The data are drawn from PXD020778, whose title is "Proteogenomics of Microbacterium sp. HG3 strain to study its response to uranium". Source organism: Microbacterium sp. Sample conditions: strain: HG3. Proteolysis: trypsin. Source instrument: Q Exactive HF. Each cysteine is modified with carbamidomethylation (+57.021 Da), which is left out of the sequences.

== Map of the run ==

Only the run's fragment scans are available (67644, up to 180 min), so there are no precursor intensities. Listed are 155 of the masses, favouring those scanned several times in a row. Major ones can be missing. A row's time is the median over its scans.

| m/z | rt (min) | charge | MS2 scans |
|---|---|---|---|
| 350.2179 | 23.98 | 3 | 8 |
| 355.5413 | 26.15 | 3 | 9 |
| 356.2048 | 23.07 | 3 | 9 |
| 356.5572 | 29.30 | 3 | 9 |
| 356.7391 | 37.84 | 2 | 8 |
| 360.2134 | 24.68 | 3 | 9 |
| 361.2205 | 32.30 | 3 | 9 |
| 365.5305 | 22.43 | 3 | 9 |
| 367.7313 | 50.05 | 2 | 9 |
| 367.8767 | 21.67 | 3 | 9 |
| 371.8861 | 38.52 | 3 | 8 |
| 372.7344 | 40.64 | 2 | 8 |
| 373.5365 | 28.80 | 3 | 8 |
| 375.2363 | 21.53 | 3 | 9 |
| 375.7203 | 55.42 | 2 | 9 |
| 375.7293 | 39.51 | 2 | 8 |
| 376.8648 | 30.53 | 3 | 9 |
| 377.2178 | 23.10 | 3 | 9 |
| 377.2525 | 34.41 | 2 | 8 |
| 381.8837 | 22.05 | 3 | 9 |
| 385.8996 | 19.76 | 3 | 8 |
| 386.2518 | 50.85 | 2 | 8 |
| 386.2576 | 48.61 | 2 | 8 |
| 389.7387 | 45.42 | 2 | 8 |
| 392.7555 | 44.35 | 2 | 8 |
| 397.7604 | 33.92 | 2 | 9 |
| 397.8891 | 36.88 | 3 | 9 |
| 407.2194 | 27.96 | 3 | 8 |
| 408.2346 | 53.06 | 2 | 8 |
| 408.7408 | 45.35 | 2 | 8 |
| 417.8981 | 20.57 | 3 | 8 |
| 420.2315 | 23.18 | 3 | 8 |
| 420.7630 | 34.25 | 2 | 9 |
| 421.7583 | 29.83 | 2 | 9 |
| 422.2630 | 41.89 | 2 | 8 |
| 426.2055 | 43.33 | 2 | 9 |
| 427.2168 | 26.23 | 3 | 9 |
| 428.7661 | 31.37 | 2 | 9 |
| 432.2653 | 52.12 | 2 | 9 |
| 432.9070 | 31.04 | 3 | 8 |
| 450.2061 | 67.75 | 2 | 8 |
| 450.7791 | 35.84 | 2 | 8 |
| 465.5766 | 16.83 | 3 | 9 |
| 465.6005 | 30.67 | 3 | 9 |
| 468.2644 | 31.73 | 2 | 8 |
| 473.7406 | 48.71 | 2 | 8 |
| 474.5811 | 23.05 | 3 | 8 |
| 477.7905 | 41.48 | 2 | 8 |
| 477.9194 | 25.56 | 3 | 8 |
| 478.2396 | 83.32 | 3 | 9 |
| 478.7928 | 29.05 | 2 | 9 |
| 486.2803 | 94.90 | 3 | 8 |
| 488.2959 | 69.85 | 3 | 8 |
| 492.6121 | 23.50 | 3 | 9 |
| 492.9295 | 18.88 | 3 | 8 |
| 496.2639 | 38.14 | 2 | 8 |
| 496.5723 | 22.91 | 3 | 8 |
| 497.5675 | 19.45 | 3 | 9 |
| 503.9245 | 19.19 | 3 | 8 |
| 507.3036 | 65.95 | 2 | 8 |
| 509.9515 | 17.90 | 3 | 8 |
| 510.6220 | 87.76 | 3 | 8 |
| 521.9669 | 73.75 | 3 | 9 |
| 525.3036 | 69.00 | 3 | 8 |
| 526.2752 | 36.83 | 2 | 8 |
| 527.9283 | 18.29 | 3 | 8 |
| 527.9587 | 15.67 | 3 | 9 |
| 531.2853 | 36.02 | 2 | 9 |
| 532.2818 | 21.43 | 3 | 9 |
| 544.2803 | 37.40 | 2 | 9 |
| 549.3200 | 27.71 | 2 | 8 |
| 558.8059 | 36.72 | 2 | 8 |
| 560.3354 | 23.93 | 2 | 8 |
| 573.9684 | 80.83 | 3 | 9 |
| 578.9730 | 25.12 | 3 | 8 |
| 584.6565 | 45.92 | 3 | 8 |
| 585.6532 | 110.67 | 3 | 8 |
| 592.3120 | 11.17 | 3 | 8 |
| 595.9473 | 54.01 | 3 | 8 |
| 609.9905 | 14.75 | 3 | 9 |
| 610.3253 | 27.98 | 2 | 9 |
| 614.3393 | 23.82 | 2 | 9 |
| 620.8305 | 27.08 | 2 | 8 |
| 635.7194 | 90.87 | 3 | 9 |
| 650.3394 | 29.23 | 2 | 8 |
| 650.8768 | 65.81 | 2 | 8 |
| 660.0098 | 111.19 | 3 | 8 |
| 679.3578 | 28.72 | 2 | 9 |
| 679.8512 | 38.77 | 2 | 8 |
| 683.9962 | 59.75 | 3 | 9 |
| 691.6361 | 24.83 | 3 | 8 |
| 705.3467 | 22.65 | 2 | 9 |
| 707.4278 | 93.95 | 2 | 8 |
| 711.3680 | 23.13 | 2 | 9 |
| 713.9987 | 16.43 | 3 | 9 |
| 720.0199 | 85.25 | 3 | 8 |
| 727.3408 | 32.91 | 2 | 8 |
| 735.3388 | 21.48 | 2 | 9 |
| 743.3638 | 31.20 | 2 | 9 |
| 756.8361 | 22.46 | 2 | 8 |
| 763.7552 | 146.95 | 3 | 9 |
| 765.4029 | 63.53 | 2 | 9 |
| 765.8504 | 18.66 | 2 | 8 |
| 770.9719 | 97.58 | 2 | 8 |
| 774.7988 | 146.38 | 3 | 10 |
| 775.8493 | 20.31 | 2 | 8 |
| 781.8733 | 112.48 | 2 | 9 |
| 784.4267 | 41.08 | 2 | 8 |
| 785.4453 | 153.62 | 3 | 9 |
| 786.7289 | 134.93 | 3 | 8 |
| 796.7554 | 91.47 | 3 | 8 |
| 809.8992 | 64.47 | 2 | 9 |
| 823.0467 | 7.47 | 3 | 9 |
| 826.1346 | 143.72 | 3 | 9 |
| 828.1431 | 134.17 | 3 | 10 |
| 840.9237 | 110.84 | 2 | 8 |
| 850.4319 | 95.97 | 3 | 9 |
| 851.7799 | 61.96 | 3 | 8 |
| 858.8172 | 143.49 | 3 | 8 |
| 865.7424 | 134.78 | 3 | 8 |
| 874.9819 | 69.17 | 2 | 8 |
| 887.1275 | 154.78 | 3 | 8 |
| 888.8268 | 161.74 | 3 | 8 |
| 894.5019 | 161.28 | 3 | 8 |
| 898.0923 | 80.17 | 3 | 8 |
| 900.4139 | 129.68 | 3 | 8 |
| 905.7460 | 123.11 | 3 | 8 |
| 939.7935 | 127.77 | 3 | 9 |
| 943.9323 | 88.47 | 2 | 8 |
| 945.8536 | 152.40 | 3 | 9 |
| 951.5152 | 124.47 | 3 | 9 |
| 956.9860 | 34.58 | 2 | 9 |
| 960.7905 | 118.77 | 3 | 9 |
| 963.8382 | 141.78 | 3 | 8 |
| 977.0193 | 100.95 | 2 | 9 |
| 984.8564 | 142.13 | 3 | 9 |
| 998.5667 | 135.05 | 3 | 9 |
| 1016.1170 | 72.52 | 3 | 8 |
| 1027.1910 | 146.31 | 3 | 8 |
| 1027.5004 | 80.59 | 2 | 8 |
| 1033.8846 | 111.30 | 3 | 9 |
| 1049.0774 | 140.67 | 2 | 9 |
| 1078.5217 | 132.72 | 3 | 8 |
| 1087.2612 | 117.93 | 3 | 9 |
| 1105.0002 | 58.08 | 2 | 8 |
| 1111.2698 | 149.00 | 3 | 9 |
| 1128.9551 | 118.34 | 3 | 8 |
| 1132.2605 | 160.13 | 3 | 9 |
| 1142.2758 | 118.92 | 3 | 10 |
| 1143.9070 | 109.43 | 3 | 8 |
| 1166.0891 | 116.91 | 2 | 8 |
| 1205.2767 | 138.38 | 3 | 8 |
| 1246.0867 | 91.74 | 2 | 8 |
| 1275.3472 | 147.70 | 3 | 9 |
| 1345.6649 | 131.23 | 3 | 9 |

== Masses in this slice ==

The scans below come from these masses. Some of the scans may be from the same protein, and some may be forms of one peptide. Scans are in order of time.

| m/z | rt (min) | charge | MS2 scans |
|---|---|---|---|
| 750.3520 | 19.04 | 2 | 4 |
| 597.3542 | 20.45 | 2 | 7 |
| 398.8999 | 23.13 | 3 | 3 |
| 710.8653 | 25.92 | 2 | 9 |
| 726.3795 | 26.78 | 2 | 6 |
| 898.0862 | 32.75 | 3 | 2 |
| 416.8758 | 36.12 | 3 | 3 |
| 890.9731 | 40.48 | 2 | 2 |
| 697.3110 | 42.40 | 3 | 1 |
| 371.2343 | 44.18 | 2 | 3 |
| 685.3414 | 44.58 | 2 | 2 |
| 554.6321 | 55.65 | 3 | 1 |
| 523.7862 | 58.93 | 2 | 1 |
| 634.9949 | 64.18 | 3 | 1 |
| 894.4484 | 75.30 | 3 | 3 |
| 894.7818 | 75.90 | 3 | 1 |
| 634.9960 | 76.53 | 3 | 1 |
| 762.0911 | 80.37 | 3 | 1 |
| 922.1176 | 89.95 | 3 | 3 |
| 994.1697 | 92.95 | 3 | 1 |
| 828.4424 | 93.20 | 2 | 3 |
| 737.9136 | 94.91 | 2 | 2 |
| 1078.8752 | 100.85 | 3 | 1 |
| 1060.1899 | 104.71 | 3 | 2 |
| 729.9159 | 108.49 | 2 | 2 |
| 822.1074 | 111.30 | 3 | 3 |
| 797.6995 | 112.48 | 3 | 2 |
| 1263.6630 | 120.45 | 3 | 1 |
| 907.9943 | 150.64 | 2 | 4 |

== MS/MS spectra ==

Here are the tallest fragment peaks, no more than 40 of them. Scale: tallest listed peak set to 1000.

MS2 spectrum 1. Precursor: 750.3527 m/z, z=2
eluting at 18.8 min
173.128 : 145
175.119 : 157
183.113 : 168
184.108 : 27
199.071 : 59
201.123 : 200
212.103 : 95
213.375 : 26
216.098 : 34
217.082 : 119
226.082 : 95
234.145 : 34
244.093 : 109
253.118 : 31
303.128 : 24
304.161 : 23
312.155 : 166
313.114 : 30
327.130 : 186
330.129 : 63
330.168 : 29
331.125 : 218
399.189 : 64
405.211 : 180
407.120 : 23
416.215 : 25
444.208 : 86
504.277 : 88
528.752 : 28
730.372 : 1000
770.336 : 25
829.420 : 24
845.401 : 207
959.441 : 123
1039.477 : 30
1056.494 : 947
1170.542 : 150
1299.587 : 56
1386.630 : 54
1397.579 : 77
Best match: ISENPNDPEVTER
Chance of being right: 0.99
Other possibilities: none close
Matched peaks: y1 = 175.12; y2 = 304.16; y3 = 405.21; y4 = 504.28; y6 = 730.37; y7 = 845.40; y8 = 959.44; y9 = 1056.49; y9 2+ = 528.75; y10 = 1170.54; y11 = 1299.59; y12 = 1386.63; b2 = 201.12; b3 = 330.17; b4 = 444.21; b7 = 770.34; y9-NH3 = 1039.48; b2-H2O = 183.11; b3-H2O = 312.16; a2 = 173.13; a4 = 416.22; internal NP-CO = 184.11; internal SE-H2O = 199.07; internal NP = 212.10; internal EN-CO = 216.10; internal SE = 217.08; internal EN-H2O = 226.08; internal EN = 244.09; internal SEN-H2O = 313.11; internal PND = 327.13; internal SEN = 331.13

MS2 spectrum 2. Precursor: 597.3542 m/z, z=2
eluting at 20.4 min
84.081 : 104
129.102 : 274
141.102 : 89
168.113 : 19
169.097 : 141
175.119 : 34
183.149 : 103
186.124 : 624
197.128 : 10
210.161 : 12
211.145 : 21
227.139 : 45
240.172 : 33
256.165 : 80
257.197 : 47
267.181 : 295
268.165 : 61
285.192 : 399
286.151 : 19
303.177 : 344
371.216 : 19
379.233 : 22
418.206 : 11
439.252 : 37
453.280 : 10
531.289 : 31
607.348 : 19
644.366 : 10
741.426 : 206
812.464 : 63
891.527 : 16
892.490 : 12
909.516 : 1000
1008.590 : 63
Best match: GKVPAPIIDQR
Chance of being right: 0.99
Other possibilities: none close
From: Trigger factor (tig, A0AAD3X5Z6, Microbacterium maritypicum)
Matched peaks: y1 = 175.12; y2 = 303.18; y3 = 418.21; y4 = 531.29; y6 = 741.43; y6 2+ = 371.22; y7 = 812.46; y8 = 909.52; y9 = 1008.59; b2 = 186.12; b3 = 285.19; b5 = 453.28; b9 = 891.53; y2-NH3 = 286.15; y8-NH3 = 892.49; b2-H2O = 168.11; b2-NH3 = 169.10; b3-H2O = 267.18; b3-NH3 = 268.17; a3 = 257.20; internal PI-CO = 183.15; internal VP = 197.13; internal PI = 211.15; internal PAPI = 379.23; internal PIID = 439.25; internal PAPIID = 607.35; immonium K-NH3 = 84.08

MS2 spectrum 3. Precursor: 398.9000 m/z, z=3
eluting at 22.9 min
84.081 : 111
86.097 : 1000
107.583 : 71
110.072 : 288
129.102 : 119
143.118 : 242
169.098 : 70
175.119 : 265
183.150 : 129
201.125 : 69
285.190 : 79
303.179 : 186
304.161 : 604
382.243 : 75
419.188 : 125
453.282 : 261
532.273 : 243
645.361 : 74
Relative to scan 2, this peptide measures about 0.98 Da heavier. Shared peaks include scan 2's b3, b5 and y1. Shifted by that mass: that scan's y2 to 304.16, y3 to 419.19, y4 to 532.27.
Best match: GKVPAPIIDQ(deam)R
Chance of being right: 0.98
Other possibilities: none close
From: Trigger factor (tig, A0AAD3X5Z6, Microbacterium maritypicum)
Matched peaks: y1 = 175.12; y2 = 304.16; y3 = 419.19; y4 = 532.27; y5 = 645.36; b3 = 285.19; b4 = 382.24; b5 = 453.28; b2-NH3 = 169.10; immonium K-NH3 = 84.08; immonium L/I = 86.10

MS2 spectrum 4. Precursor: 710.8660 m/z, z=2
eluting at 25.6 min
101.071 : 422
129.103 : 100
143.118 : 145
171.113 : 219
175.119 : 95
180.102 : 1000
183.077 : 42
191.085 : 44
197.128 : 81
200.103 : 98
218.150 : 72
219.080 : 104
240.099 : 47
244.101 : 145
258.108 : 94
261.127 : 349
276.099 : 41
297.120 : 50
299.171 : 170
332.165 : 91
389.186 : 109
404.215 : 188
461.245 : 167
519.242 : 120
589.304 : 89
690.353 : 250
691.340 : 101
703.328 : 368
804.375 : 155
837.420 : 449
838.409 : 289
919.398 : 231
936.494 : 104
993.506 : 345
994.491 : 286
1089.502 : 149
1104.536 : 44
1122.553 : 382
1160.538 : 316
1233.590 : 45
Best match: VAQQ(deam)GVFTQGSAAR
Chance of being right: 0.98
Other possibilities: none close
From: Trigger factor (tig, A0AAD3X5Z6, Microbacterium maritypicum)
Matched peaks: y1 = 175.12; y5 = 461.25; y6 = 589.30; y7 = 690.35; y8 = 837.42; y9 = 936.49; y10 = 993.51; y11 = 1122.55; b2 = 171.11; b3 = 299.17; b11 = 1104.54; y12-NH3 = 1233.59; a2 = 143.12; immonium Q = 101.07

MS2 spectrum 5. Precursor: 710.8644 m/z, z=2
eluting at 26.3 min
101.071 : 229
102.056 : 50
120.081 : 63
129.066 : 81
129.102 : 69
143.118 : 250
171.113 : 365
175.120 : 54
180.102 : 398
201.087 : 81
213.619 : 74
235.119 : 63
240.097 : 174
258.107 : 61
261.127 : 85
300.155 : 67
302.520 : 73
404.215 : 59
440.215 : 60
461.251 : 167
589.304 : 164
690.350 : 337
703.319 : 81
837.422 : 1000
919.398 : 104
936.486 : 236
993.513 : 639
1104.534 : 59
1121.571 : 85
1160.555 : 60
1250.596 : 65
The same precursor as scan 4. A modification may sit on another residue here, which would move the fragments between the two sites. The peaks in common include scan 4's b11, y1, y5, y6, y7, y8, y9 and y10.
Best match: VAQ(deam)QGVFTQGSAAR
Chance of being right: 0.98
Other possibilities: none close
From: Trigger factor (tig, A0AAD3X5Z6, Microbacterium maritypicum)
Matched peaks: y1 = 175.12; y5 = 461.25; y6 = 589.30; y7 = 690.35; y8 = 837.42; y9 = 936.49; y10 = 993.51; y11 = 1121.57; y12 = 1250.60; b2 = 171.11; b3 = 300.16; b11 = 1104.53; a2 = 143.12; internal AQ(deam) = 201.09; internal Q(deam)Q = 258.11; immonium Q = 101.07; immonium F = 120.08

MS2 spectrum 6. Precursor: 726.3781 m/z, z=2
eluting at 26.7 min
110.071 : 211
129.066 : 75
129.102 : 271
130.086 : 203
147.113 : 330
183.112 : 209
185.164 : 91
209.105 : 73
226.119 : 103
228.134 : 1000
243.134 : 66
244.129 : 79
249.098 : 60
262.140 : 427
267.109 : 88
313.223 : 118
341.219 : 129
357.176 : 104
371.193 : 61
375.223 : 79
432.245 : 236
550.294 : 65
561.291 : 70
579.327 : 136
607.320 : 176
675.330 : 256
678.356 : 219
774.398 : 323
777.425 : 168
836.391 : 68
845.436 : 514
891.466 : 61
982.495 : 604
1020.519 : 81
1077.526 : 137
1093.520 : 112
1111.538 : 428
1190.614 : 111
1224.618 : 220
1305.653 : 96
Best match: GAVIEHAVNEGLDK
Chance of being right: 0.99
Other possibilities: none close
From: Trigger factor (tig, A0AAD3X5Z6, Microbacterium maritypicum)
Matched peaks: y1 = 147.11; y2 = 262.14; y3 = 375.22; y4 = 432.25; y5 = 561.29; y6 = 675.33; y7 = 774.40; y8 = 845.44; y9 = 982.50; y10 = 1111.54; y11 = 1224.62; b2 = 129.07; b3 = 228.13; b4 = 341.22; b6 = 607.32; b7 = 678.36; b8 = 777.43; b9 = 891.47; b10 = 1020.52; b11 = 1077.53; b12 = 1190.61; b13 = 1305.65; y1-H2O = 129.10; y1-NH3 = 130.09; y2-H2O = 244.13; y10-H2O = 1093.52; a4 = 313.22; a6 = 579.33; internal HA = 209.11; internal IE = 243.13; internal EH-H2O = 249.10; internal EH = 267.11; immonium H = 110.07

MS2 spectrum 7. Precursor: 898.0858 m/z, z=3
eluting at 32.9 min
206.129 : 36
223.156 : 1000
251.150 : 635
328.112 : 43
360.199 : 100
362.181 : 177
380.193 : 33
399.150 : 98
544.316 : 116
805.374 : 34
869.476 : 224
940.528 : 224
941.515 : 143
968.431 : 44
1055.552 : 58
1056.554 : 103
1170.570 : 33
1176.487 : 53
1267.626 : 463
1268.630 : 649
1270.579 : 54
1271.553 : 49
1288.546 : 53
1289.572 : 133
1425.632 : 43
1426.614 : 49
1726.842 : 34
Best match: HIEGTEHYYSAHPDDAPVEAIGAGR
Chance of being right: 0.90
Other possibilities: none close
From: ABC transporter (MLI01_02760, A0A4Y4B0V5, Microbacterium maritypicum)
Matched peaks: y4 = 360.20; y6 = 544.32; y9 = 869.48; y10 = 940.53; y11 = 1055.55; y12 = 1170.57; y13 = 1267.63; b2 = 251.15; b3 = 380.19; b11 = 1288.55; b12 = 1425.63; b3-H2O = 362.18; a2 = 223.16; internal PDD = 328.11; internal PDDA = 399.15; y13 isotope = 1268.63

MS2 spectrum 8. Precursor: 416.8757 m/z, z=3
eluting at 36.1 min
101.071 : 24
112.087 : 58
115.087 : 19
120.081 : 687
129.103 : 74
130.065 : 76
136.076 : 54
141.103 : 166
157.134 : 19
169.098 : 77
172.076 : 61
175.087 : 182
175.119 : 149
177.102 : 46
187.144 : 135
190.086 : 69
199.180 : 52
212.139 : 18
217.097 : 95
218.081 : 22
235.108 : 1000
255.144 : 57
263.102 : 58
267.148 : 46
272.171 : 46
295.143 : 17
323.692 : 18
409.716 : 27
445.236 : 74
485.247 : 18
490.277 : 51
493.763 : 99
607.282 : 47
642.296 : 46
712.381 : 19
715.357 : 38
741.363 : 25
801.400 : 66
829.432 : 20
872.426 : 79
Best match: DFPAGDRFAPR
Chance of being right: 0.99
Other possibilities: none close
From: ABC transporter (MLI01_02760, A0A4Y4B0V5, Microbacterium maritypicum)
Matched peaks: y1 = 175.12; y2 = 272.17; y4 = 490.28; y5 2+ = 323.69; y7 2+ = 409.72; y8 2+ = 445.24; y9 2+ = 493.76; b2 = 263.10; y2-NH3 = 255.14; y7-NH3 = 801.40; y9-NH3 2+ = 485.25; a2 = 235.11; internal PA-CO = 141.10; internal PA = 169.10; immonium R-NH3 = 112.09; immonium F = 120.08

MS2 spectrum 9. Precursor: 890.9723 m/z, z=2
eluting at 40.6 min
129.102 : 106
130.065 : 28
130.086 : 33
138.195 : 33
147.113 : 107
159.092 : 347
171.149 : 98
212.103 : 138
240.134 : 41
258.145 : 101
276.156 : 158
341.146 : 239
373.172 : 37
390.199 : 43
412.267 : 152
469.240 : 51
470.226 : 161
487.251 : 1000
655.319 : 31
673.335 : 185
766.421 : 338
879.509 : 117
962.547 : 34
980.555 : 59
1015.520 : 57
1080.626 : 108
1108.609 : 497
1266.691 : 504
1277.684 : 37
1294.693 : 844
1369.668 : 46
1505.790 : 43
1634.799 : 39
Best match: VVGRPAADITQWPNEK
Chance of being right: 0.99
Other possibilities: none close
From: Trigger factor (tig, A0AAD3X5Z6, Microbacterium maritypicum)
Matched peaks: y1 = 147.11; y2 = 276.16; y3 = 390.20; y4 = 487.25; y5 = 673.34; y8 = 1015.52; y12 = 1369.67; b4 = 412.27; b8 = 766.42; b9 = 879.51; b10 = 980.56; b11 = 1108.61; b12 = 1294.69; b14 = 1505.79; y1-H2O = 129.10; y1-NH3 = 130.09; y2-H2O = 258.15; y3-NH3 = 373.17; y4-H2O = 469.24; y4-NH3 = 470.23; y5-H2O = 655.32; b10-H2O = 962.55; a2 = 171.15; a12 = 1266.69; internal PN = 212.10; internal PAA = 240.13; internal PNE = 341.15; immonium W = 159.09

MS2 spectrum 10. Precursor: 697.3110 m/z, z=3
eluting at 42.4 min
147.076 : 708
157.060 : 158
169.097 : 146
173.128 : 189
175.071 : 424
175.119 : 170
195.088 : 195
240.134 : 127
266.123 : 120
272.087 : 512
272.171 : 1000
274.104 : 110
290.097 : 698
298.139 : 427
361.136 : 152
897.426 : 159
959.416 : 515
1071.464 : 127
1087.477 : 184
Best match: SSDAYTLAGHQGGEEWEPR
Chance of being right: 0.90
Other possibilities: none close
Matched peaks: y1 = 175.12; y2 = 272.17; y8 = 959.42; y9 = 1087.48; b2 = 175.07; b3 = 290.10; b4 = 361.14; b2-H2O = 157.06; b3-H2O = 272.09; a2 = 147.08; internal GH = 195.09; internal HQ = 266.12; internal SDA = 274.10

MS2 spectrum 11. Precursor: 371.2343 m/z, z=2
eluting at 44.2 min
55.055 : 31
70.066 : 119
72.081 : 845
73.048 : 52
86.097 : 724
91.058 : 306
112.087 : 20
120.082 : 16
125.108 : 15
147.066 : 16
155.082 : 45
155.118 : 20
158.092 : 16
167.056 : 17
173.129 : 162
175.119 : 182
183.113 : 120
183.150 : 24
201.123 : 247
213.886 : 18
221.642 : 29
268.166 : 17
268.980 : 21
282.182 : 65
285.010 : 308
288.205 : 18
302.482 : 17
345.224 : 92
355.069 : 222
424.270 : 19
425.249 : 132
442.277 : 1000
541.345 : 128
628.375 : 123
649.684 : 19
Best match: LSVPGLR
Chance of being right: 0.99
Other possibilities: none close
From: ABC transporter (MLI01_02760, A0A4Y4B0V5, Microbacterium maritypicum)
Matched peaks: y1 = 175.12; y2 = 288.21; y3 = 345.22; y4 = 442.28; y4 2+ = 221.64; y5 = 541.35; y6 = 628.38; b2 = 201.12; y1-NH3 = 158.09; y4-H2O = 424.27; y4-NH3 = 425.25; b2-H2O = 183.11; b3-H2O = 282.18; a2 = 173.13; internal PG = 155.08; internal PGL = 268.17; immonium P = 70.07; immonium V = 72.08; immonium L/I = 86.10; immonium R-NH3 = 112.09

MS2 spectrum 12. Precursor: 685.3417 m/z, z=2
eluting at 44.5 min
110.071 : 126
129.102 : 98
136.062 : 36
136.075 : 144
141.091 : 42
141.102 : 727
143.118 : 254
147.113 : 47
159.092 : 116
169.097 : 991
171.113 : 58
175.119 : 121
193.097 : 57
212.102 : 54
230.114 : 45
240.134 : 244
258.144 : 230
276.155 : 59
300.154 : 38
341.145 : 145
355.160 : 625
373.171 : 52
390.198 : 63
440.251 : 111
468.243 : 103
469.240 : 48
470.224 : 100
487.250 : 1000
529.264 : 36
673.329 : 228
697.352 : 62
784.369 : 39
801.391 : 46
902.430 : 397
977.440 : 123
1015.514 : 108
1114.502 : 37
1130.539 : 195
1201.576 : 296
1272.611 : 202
Relative to scan 9, the neutral mass is about 411.26 Da lighter. Recurring here: that scan's y1, y2, y3, y4, y5 and y8. Shifted by that mass: scan 9's b8 to 355.16 (b4 here), b9 to 468.24 (b5 here), b11 to 697.35 (b7 here).
Best match: PAADITQWPNEK
Chance of being right: 0.99
Other possibilities: none close
From: Trigger factor (tig, A0AAD3X5Z6, Microbacterium maritypicum)
Matched peaks: y1 = 147.11; y2 = 276.16; y3 = 390.20; y4 = 487.25; y5 = 673.33; y6 = 801.39; y7 = 902.43; y8 = 1015.51; y9 = 1130.54; y10 = 1201.58; y11 = 1272.61; b2 = 169.10; b3 = 240.13; b4 = 355.16; b5 = 468.24; b7 = 697.35; y1-H2O = 129.10; y2-H2O = 258.14; y3-NH3 = 373.17; y4-H2O = 469.24; y4-NH3 = 470.22; y6-NH3 = 784.37; a2 = 141.10; a5 = 440.25; internal PN = 212.10; internal TQ = 230.11; internal ADI = 300.15; internal PNE = 341.15; immonium W = 159.09

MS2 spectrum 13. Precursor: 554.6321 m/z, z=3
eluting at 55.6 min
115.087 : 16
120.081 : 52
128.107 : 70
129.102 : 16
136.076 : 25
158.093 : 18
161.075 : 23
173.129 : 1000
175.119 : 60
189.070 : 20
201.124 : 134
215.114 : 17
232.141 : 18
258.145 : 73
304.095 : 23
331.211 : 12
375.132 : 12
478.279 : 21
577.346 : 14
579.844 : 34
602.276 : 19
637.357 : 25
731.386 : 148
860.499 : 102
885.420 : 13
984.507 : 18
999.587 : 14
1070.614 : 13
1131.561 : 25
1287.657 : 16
Best match: SIGMDAARPSVVFVGR
Chance of being right: 0.99
Other possibilities: none close
Matched peaks: y1 = 175.12; y2 = 232.14; y3 = 331.21; y4 = 478.28; y5 = 577.35; y8 = 860.50; y11 2+ = 579.84; y12 2+ = 637.36; y14 2+ = 731.39; b2 = 201.12; b3 = 258.15; y1-NH3 = 158.09; y2-NH3 = 215.11; y10-NH3 = 1070.61; a2 = 173.13; internal GM-CO = 161.08; internal GM = 189.07; internal GMD = 304.10; internal GMDA = 375.13; immonium F = 120.08

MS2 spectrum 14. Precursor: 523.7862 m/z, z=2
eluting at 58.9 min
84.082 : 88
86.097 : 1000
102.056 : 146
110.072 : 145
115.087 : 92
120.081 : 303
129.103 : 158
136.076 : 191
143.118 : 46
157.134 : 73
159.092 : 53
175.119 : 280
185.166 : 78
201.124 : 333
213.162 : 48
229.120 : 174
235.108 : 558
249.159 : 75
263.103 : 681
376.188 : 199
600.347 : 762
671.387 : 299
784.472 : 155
Best match: DFLAPSLQR
Chance of being right: 0.99
Other possibilities: none close
Matched peaks: y1 = 175.12; y5 = 600.35; y6 = 671.39; y7 = 784.47; b2 = 263.10; b3 = 376.19; a2 = 235.11; internal SL = 201.12; immonium L/I = 86.10; immonium F = 120.08

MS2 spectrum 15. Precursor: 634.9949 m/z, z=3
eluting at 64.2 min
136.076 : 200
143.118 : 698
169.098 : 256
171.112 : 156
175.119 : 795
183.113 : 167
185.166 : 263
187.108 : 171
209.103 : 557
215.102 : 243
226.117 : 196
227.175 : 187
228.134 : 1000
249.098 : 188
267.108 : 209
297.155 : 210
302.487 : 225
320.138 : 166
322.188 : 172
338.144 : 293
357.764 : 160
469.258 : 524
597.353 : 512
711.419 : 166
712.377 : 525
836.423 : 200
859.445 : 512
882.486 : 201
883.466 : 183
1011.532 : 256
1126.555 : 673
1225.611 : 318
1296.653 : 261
Against scan 6, the neutral mass is about 451.22 Da heavier. Shared peaks include that scan's b3. Shifted by that mass: that scan's y6 to 1126.56 (y9 here), y7 to 1225.61 (y10 here), y8 to 1296.65 (y11 here).
Best match: GAVIEHAVN(deam)EGLDKFFR
Chance of being right: 0.99
Other possibilities: none close
From: Trigger factor (tig, A0AAD3X5Z6, Microbacterium maritypicum)
Matched peaks: y1 = 175.12; y2 = 322.19; y3 = 469.26; y4 = 597.35; y5 = 712.38; y7 = 882.49; y8 = 1011.53; y9 = 1126.56; y10 = 1225.61; y11 = 1296.65; b3 = 228.13; internal AV-CO = 143.12; internal AV = 171.11; internal VN(deam)-CO = 187.11; internal HA = 209.10; internal VN(deam) = 215.10; internal EH-H2O = 249.10; internal EH = 267.11; internal EHA-H2O = 320.14; internal EHA = 338.14

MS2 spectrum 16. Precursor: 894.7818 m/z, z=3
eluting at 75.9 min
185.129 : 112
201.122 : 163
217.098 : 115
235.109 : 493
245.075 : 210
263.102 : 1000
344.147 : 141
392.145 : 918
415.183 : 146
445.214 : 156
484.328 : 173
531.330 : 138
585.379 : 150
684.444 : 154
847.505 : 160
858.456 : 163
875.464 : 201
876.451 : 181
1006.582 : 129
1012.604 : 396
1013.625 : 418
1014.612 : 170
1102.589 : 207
Best match: FDEVATGDDPYRVINIGTGEGVTVR selected as M+2
Chance of being right: 0.60
Other possibilities: another sequence or form, 0.40
Matched peaks: y5 = 531.33; y9 = 875.46; y11 = 1102.59; b2 = 263.10; b3 = 392.15; a2 = 235.11; internal VT = 201.12; internal DEV = 344.15; internal DEVA = 415.18

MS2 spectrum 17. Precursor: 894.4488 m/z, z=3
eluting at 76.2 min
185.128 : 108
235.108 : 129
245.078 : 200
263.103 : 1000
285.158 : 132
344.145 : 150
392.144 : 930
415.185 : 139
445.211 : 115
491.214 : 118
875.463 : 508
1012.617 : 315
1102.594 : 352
Best match: FDEVATGDDPYRVINIGTGEGVTVR selected as M+1
Chance of being right: 0.60
Other possibilities: another sequence or form, 0.40
Matched peaks: y9 = 875.46; y11 = 1102.59; b2 = 263.10; b3 = 392.14; b4 = 491.21; a2 = 235.11; internal DE = 245.08; internal NIG = 285.16; internal DEV = 344.15; internal DEVA = 415.19

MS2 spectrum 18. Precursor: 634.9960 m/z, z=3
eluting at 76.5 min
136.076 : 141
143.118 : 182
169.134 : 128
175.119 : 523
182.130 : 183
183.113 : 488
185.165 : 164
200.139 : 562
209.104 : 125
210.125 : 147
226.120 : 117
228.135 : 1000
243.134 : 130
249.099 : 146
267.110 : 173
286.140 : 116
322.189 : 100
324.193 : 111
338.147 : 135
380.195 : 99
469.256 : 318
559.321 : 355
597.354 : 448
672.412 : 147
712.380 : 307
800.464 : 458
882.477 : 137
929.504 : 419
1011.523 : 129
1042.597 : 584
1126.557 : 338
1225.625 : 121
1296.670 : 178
Same precursor as scan 15, but 12 min later. Shared peaks include scan 15's y3, y4, y5, y7, y8, y9, y10 and y11.
Best match: GAVIEHAVN(deam)EGLDKFFR
Chance of being right: 0.99
Other possibilities: none close
From: Trigger factor (tig, A0AAD3X5Z6, Microbacterium maritypicum)
Matched peaks: y1 = 175.12; y2 = 322.19; y3 = 469.26; y4 = 597.35; y5 = 712.38; y7 = 882.48; y8 = 1011.52; y9 = 1126.56; y10 = 1225.63; y11 = 1296.67; b3 = 228.14; b3-H2O = 210.13; a3 = 200.14; internal HA = 209.10; internal IE = 243.13; internal EH-H2O = 249.10; internal EH = 267.11; internal AVN(deam) = 286.14; internal EHA = 338.15; internal IEH = 380.20

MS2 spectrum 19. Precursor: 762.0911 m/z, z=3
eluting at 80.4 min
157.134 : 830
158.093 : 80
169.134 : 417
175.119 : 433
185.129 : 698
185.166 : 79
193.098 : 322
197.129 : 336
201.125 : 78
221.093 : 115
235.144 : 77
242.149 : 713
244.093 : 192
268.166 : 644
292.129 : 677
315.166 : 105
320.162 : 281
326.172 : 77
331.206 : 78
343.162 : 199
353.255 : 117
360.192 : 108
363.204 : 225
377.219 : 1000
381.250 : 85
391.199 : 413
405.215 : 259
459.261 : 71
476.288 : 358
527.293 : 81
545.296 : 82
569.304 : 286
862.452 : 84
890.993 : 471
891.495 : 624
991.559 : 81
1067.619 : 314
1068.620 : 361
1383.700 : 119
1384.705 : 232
Best match: LAGYVPVAIPVDREGMTVAGLR
Chance of being right: 0.85
Other possibilities: another sequence or form, 0.15
Matched peaks: y1 = 175.12; y10 2+ = 545.30; y17 2+ = 890.99; b2 = 185.13; b3 = 242.15; b4 = 405.22; y1-NH3 = 158.09; y13-NH3 = 1383.70; a2 = 157.13; a4 = 377.22; internal PVA = 268.17; internal AGY = 292.13; internal GYV = 320.16; internal YVP = 360.19; internal PVAI = 381.25; internal AGYV = 391.20; internal YVPV = 459.26; y17 2+ isotope = 891.50

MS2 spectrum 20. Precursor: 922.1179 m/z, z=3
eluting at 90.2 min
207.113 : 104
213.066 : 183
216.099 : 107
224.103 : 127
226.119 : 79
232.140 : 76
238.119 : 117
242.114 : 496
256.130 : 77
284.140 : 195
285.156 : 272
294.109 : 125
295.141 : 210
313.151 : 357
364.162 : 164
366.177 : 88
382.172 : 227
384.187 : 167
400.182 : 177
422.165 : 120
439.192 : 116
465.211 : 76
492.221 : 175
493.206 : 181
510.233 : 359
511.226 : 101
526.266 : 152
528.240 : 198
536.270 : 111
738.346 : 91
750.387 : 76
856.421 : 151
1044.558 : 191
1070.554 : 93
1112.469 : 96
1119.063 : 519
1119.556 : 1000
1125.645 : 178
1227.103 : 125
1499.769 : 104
Best match: SGPASQPWLEPDVCDVIGELPERGR
Chance of being right: 0.90
Other possibilities: none close
Matched peaks: y2 = 232.14; y10 = 1125.65; y13 = 1499.77; y13 2+ = 750.39; y15 2+ = 856.42; y19 2+ = 1119.06; b3 = 242.11; b4 = 313.15; b5 = 400.18; b6 = 528.24; b3-H2O = 224.10; b4-H2O = 295.14; b5-H2O = 382.17; b6-H2O = 510.23; a4 = 285.16; internal SQ = 216.10; internal QP = 226.12; internal PAS-H2O = 238.12; internal PAS = 256.13; internal PW = 284.14; internal PASQ = 384.19; internal PWLE = 526.27; internal PWLEPD = 738.35; y19 2+ isotope = 1119.56

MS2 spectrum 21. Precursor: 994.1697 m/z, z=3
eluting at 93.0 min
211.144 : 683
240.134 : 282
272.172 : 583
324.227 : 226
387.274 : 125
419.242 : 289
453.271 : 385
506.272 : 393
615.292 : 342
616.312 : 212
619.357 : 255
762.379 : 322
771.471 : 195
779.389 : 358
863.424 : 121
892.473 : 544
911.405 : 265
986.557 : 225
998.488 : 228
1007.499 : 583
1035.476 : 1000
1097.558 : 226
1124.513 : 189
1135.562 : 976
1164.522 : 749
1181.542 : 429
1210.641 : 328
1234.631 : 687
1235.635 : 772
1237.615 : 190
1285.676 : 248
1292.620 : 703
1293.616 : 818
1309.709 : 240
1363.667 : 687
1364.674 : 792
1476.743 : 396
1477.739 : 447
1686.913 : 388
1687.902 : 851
Best match: TDRLEYTGDDKPLLEVQDLCISFPR
Chance of being right: 0.90
Other possibilities: none close
From: ABC transporter (MLI01_02760, A0A4Y4B0V5, Microbacterium maritypicum)
Matched peaks: y2 = 272.17; y3 = 419.24; y4 = 506.27; y5 = 619.36; y6 = 779.39; y7 = 892.47; y8 = 1007.50; y9 = 1135.56; y10 = 1234.63; y11 = 1363.67; y12 = 1476.74; y14 = 1686.91; internal PLL = 324.23; internal PLLE = 453.27; y10 isotope = 1235.64; y11 isotope = 1364.67; y12 isotope = 1477.74
Likely also present: AEALRDAGVDVLVVDTANGQSQGVIDLVR [z=3] - y3 = 387.27; y7 = 771.47; b10 = 998.49; b11 = 1097.56; b12 = 1210.64; b13 = 1309.71

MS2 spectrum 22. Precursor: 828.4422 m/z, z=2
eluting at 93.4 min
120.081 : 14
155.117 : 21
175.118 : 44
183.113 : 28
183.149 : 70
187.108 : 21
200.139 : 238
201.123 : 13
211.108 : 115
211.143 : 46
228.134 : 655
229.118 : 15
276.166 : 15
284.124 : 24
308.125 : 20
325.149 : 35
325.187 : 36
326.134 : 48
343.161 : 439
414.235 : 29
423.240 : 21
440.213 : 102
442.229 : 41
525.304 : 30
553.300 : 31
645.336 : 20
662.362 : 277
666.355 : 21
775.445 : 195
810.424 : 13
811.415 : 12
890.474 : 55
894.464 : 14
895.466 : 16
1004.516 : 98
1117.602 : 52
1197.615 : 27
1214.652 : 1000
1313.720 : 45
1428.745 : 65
Best match: NLDVPLNDIPAAFTR
Chance of being right: 0.99
Other possibilities: none close
Matched peaks: y1 = 175.12; y2 = 276.17; y6 = 662.36; y7 = 775.45; y8 = 890.47; y9 = 1004.52; y10 = 1117.60; y11 = 1214.65; y12 = 1313.72; y13 = 1428.75; b2 = 228.13; b3 = 343.16; b4 = 442.23; y6-NH3 = 645.34; y11-NH3 = 1197.62; b2-NH3 = 211.11; b3-H2O = 325.15; b3-NH3 = 326.13; a2 = 200.14; a4 = 414.24; internal PL-CO = 183.15; internal LD-CO = 201.12; internal PL = 211.14; internal LD = 229.12; internal PLN = 325.19; internal PLND = 440.21; internal PLNDI = 553.30; immonium F = 120.08

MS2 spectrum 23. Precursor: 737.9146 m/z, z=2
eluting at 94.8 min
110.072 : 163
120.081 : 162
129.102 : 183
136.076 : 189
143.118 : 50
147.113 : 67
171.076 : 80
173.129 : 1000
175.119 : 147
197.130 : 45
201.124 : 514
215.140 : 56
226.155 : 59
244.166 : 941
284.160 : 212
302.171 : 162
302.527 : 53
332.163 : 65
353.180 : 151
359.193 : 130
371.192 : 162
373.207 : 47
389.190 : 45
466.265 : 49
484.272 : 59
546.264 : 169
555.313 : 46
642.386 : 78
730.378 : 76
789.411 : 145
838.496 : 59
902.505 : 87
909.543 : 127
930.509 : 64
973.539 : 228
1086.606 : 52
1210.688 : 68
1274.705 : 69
Best match: SITSLAIM(ox)GLLDPK
Chance of being right: 0.99
Other possibilities: none close
From: ABC transporter (MLI01_02760, A0A4Y4B0V5, Microbacterium maritypicum)
Matched peaks: y1 = 147.11; y2 = 244.17; y3 = 359.19; y6 = 642.39; y7 = 789.41; y8 = 902.51; y9 = 973.54; y12 = 1274.71; b2 = 201.12; b3 = 302.17; y1-H2O = 129.10; y2-H2O = 226.16; y9-CH4SO = 909.54; b3-H2O = 284.16; b4-H2O = 371.19; b5-H2O = 484.27; b6-H2O = 555.31; a2 = 173.13; internal IT-H2O = 197.13; internal IT = 215.14; internal AIM(ox) = 332.16; internal TSLA = 373.21

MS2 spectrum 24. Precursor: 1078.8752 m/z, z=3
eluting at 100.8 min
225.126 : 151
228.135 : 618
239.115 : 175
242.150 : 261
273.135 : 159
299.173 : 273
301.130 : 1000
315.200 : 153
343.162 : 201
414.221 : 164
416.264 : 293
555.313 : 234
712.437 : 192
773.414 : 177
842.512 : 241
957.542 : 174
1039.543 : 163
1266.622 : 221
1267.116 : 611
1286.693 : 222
Best match: GGILDVFPPTSEHPYRVEFFGDEIDQIR selected as M+1
Chance of being right: 0.60
Other possibilities: another sequence or form, 0.40
Matched peaks: y3 = 416.26; y6 = 773.41; y21 2+ = 1266.62; b3 = 228.14; b6 = 555.31; y21 2+ isotope = 1267.12

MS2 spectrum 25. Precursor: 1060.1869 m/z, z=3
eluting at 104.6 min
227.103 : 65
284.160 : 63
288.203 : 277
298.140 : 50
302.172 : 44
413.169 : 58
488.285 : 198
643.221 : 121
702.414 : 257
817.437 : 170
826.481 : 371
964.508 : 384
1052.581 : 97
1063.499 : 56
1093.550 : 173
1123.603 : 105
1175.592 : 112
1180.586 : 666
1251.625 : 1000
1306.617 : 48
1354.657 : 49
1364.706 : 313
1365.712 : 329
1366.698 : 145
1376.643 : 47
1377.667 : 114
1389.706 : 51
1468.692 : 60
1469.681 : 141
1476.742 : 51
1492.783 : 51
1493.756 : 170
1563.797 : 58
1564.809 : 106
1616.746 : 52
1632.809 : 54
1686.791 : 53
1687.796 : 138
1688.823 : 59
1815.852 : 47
Best match: AVKERELPEADDDFAQIASEFDTIAELR
Chance of being right: 0.99
Other possibilities: none close
From: Trigger factor (tig, A0AAD3X5Z6, Microbacterium maritypicum)
Matched peaks: y2 = 288.20; y4 = 488.29; y6 = 702.41; y7 = 817.44; y8 = 964.51; y9 = 1093.55; y10 = 1180.59; y11 = 1251.63; y12 = 1364.71; y13 = 1492.78; y14 = 1563.80; b7 = 826.48; b9 = 1052.58; b10 = 1123.60; b13 = 1468.69; b15 = 1686.79; internal PE = 227.10; internal PEA = 298.14; internal PEAD = 413.17; internal PEADDD = 643.22; y12 isotope = 1365.71; y14 isotope = 1564.81

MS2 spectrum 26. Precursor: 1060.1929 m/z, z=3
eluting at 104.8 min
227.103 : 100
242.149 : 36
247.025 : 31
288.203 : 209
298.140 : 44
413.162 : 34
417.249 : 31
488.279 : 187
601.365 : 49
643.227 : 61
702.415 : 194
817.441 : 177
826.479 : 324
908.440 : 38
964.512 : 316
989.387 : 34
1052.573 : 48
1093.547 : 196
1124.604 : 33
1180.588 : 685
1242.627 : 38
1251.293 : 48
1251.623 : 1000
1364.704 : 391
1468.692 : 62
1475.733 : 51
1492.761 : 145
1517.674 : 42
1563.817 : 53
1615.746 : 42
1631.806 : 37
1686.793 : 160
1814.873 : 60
The same precursor as scan 25 and at about the same time. The peaks in common include scan 25's y7, y8, y9, y10, y11, y12, y13 and y14.
Best match: AVKERELPEADDDFAQIASEFDTIAELR
Chance of being right: 0.99
Other possibilities: none close
From: Trigger factor (tig, A0AAD3X5Z6, Microbacterium maritypicum)
Matched peaks: y2 = 288.20; y3 = 417.25; y4 = 488.28; y5 = 601.37; y6 = 702.42; y7 = 817.44; y8 = 964.51; y9 = 1093.55; y10 = 1180.59; y11 = 1251.62; y12 = 1364.70; y13 = 1492.76; y14 = 1563.82; b7 = 826.48; b9 = 1052.57; b13 = 1468.69; b14 = 1615.75; b15 = 1686.79; b16 = 1814.87; y13-NH3 = 1475.73; internal PE = 227.10; internal QI = 242.15; internal PEA = 298.14

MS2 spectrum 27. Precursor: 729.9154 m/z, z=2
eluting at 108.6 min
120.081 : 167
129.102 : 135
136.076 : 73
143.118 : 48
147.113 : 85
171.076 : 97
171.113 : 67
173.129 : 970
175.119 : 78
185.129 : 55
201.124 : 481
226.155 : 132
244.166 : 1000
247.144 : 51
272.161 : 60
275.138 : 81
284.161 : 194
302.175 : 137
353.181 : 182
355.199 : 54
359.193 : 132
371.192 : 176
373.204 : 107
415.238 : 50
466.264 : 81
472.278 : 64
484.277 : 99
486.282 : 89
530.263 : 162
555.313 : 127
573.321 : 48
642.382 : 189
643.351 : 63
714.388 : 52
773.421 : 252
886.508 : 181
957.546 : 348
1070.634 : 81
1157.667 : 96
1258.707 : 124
Relative to scan 23, this peptide measures about 16.00 Da lighter. Recurring here: that scan's b2, y1, y2, y3 and y6. Shifted by that mass: that scan's y7 to 773.42, y8 to 886.51, y9 to 957.55, y12 to 1258.71.
Best match: SITSLAIMGLLDPK
Chance of being right: 0.99
Other possibilities: none close
From: ABC transporter (MLI01_02760, A0A4Y4B0V5, Microbacterium maritypicum)
Matched peaks: y1 = 147.11; y2 = 244.17; y3 = 359.19; y4 = 472.28; y6 = 642.38; y7 = 773.42; y8 = 886.51; y9 = 957.55; y10 = 1070.63; y11 = 1157.67; y12 = 1258.71; b2 = 201.12; b6 = 573.32; y1-H2O = 129.10; y2-H2O = 226.16; b3-H2O = 284.16; b4-H2O = 371.19; b5-H2O = 484.28; b6-H2O = 555.31; a2 = 173.13; internal GL-CO = 143.12; internal GL = 171.11; internal LA = 185.13; internal SLA = 272.16; internal IMGL = 415.24

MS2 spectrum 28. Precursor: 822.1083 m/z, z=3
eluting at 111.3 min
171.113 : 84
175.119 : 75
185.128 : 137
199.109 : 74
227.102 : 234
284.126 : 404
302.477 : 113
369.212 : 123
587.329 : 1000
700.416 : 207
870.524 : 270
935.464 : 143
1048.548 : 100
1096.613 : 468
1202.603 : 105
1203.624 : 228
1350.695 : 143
Best match: unknown
Part of the spectrum fits: ALAGGEDHALLATFPEGLLPPAFR [z=3] - y1 = 175.12; b2 = 185.13; y5 = 587.33; y6 = 700.42; y8 = 870.52; b10 = 935.46; b11 = 1048.55; y10 = 1096.61

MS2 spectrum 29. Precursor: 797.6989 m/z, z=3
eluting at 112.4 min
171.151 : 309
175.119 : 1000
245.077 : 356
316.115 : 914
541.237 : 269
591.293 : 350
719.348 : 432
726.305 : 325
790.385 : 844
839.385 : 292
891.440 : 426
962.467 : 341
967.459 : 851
Best match: DGWMHVLQFADEATAQGLMDR
Chance of being right: 0.90
Other possibilities: none close
Matched peaks: y1 = 175.12; y5 = 591.29; y6 = 719.35; y7 = 790.39; y8 = 891.44; y9 = 962.47; b6 = 726.31; b7 = 839.39; b8 = 967.46; internal DE = 245.08; internal ADE = 316.12

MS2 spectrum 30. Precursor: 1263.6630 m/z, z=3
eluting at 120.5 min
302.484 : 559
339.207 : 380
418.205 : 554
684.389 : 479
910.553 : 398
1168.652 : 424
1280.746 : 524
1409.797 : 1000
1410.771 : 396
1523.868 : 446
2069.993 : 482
Best match: DKLVEVLLEQIEIPVPPQLIEDEVHN(deam)HLEGEGR selected as M+1
Chance of being right: 0.30
Other possibilities: DKLVEVLLEQ(deam)IEIPVPPQLIEDEVHNHLEGEGR selected as M+1, 0.20; DKLVEVLLEQIEIPVPPQ(deam)LIEDEVHNHLEGEGR selected as M+1, 0.10; another sequence or form, 0.40
From: Trigger factor (tig, A0AAD3X5Z6, Microbacterium maritypicum), if the peptide is right
Matched peaks (best match): y4 = 418.21; y18 = 2069.99; b6 = 684.39; b8 = 910.55; b11 = 1280.75; b12 = 1409.80; b3-H2O = 339.21

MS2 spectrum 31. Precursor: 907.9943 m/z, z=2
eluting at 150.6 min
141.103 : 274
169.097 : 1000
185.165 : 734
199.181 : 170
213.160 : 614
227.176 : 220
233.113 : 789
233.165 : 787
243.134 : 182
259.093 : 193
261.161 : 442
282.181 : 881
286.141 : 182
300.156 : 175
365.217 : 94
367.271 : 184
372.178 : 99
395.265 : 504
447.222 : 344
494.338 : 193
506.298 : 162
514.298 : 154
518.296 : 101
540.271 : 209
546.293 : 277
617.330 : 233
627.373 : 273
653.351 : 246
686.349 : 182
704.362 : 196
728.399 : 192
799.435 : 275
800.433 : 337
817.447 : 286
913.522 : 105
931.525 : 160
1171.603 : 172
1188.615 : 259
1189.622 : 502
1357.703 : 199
Best match: FIADVASILEEPALLVD
Chance of being right: 0.99
Other possibilities: none close
Matched peaks: y2 = 233.11; y6 = 627.37; b2 = 261.16; b4 = 447.22; b5 = 546.29; b6 = 617.33; b7 = 704.36; b8 = 817.45; b11 = 1188.62; b7-H2O = 686.35; b8-H2O = 799.44; a2 = 233.17; a5 = 518.30; internal PAL = 282.18; internal ADV = 286.14; internal IAD = 300.16; internal LEE = 372.18; internal PALL = 395.27; internal PALLV = 494.34

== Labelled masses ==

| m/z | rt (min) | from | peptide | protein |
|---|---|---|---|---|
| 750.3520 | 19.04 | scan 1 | ISENPNDPEVTER | - |
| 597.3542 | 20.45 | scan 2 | GKVPAPIIDQR | tig |
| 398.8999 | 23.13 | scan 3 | GKVPAPIIDQ(deam)R | tig |
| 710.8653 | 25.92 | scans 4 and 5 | VAQ(deam)QGVFTQGSAAR | tig |
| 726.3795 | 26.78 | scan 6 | GAVIEHAVNEGLDK | tig |
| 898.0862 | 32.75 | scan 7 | HIEGTEHYYSAHPDDAPVEAIGAGR | ABC transporter (A0A4Y4B0V5) |
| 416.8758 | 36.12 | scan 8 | DFPAGDRFAPR | ABC transporter (A0A4Y4B0V5) |
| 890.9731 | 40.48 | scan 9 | VVGRPAADITQWPNEK | tig |
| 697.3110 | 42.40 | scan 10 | SSDAYTLAGHQGGEEWEPR | - |
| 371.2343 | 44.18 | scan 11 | LSVPGLR | ABC transporter (A0A4Y4B0V5) |
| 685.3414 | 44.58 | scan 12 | PAADITQWPNEK | tig |
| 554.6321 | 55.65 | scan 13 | SIGMDAARPSVVFVGR | - |
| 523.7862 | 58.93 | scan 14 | DFLAPSLQR | - |
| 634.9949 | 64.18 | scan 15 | GAVIEHAVN(deam)EGLDKFFR | tig |
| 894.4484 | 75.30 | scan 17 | FDEVATGDDPYRVINIGTGEGVTVR selected as M+1 (uncertain) | - |
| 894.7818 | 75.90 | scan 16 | FDEVATGDDPYRVINIGTGEGVTVR selected as M+2 (uncertain) | - |
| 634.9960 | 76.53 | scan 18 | GAVIEHAVN(deam)EGLDKFFR | tig |
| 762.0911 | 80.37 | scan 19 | LAGYVPVAIPVDREGMTVAGLR | - |
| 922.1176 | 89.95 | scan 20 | SGPASQPWLEPDVCDVIGELPERGR | - |
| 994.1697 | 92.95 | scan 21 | TDRLEYTGDDKPLLEVQDLCISFPR | ABC transporter (A0A4Y4B0V5) |
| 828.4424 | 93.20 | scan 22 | NLDVPLNDIPAAFTR | - |
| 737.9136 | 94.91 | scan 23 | SITSLAIM(ox)GLLDPK | ABC transporter (A0A4Y4B0V5) |
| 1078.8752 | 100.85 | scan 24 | GGILDVFPPTSEHPYRVEFFGDEIDQIR selected as M+1 (uncertain) | - |
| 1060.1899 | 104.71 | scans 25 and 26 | AVKERELPEADDDFAQIASEFDTIAELR | tig |
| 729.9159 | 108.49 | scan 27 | SITSLAIMGLLDPK | ABC transporter (A0A4Y4B0V5) |
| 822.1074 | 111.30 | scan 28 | unknown | - |
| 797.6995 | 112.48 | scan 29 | DGWMHVLQFADEATAQGLMDR | - |
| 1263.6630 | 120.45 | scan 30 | DKLVEVLLEQIEIPVPPQLIEDEVHN(deam)HLEGEGR selected as M+1 (only a guess) | tig, if the peptide is right |
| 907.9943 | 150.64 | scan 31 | FIADVASILEEPALLVD | - |

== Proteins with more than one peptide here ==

- Scans 2, 3, 4, 5, 6, 9, 12, 15, 18, 25 and 26: 7 peptides of Trigger factor (tig, A0AAD3X5Z6, Microbacterium maritypicum). These scans cover residues 48-58, 62-78, 88-103, 239-266 and 273-286 of its 489 residues. Scan 30 may belong here too.
- Scans 7, 8, 11, 21, 23 and 27: 5 peptides of ABC transporter (MLI01_02760, A0A4Y4B0V5, Microbacterium maritypicum). These scans cover residues 9-15, 355-379, 410-423, 633-643 and 659-683 of its 683 residues.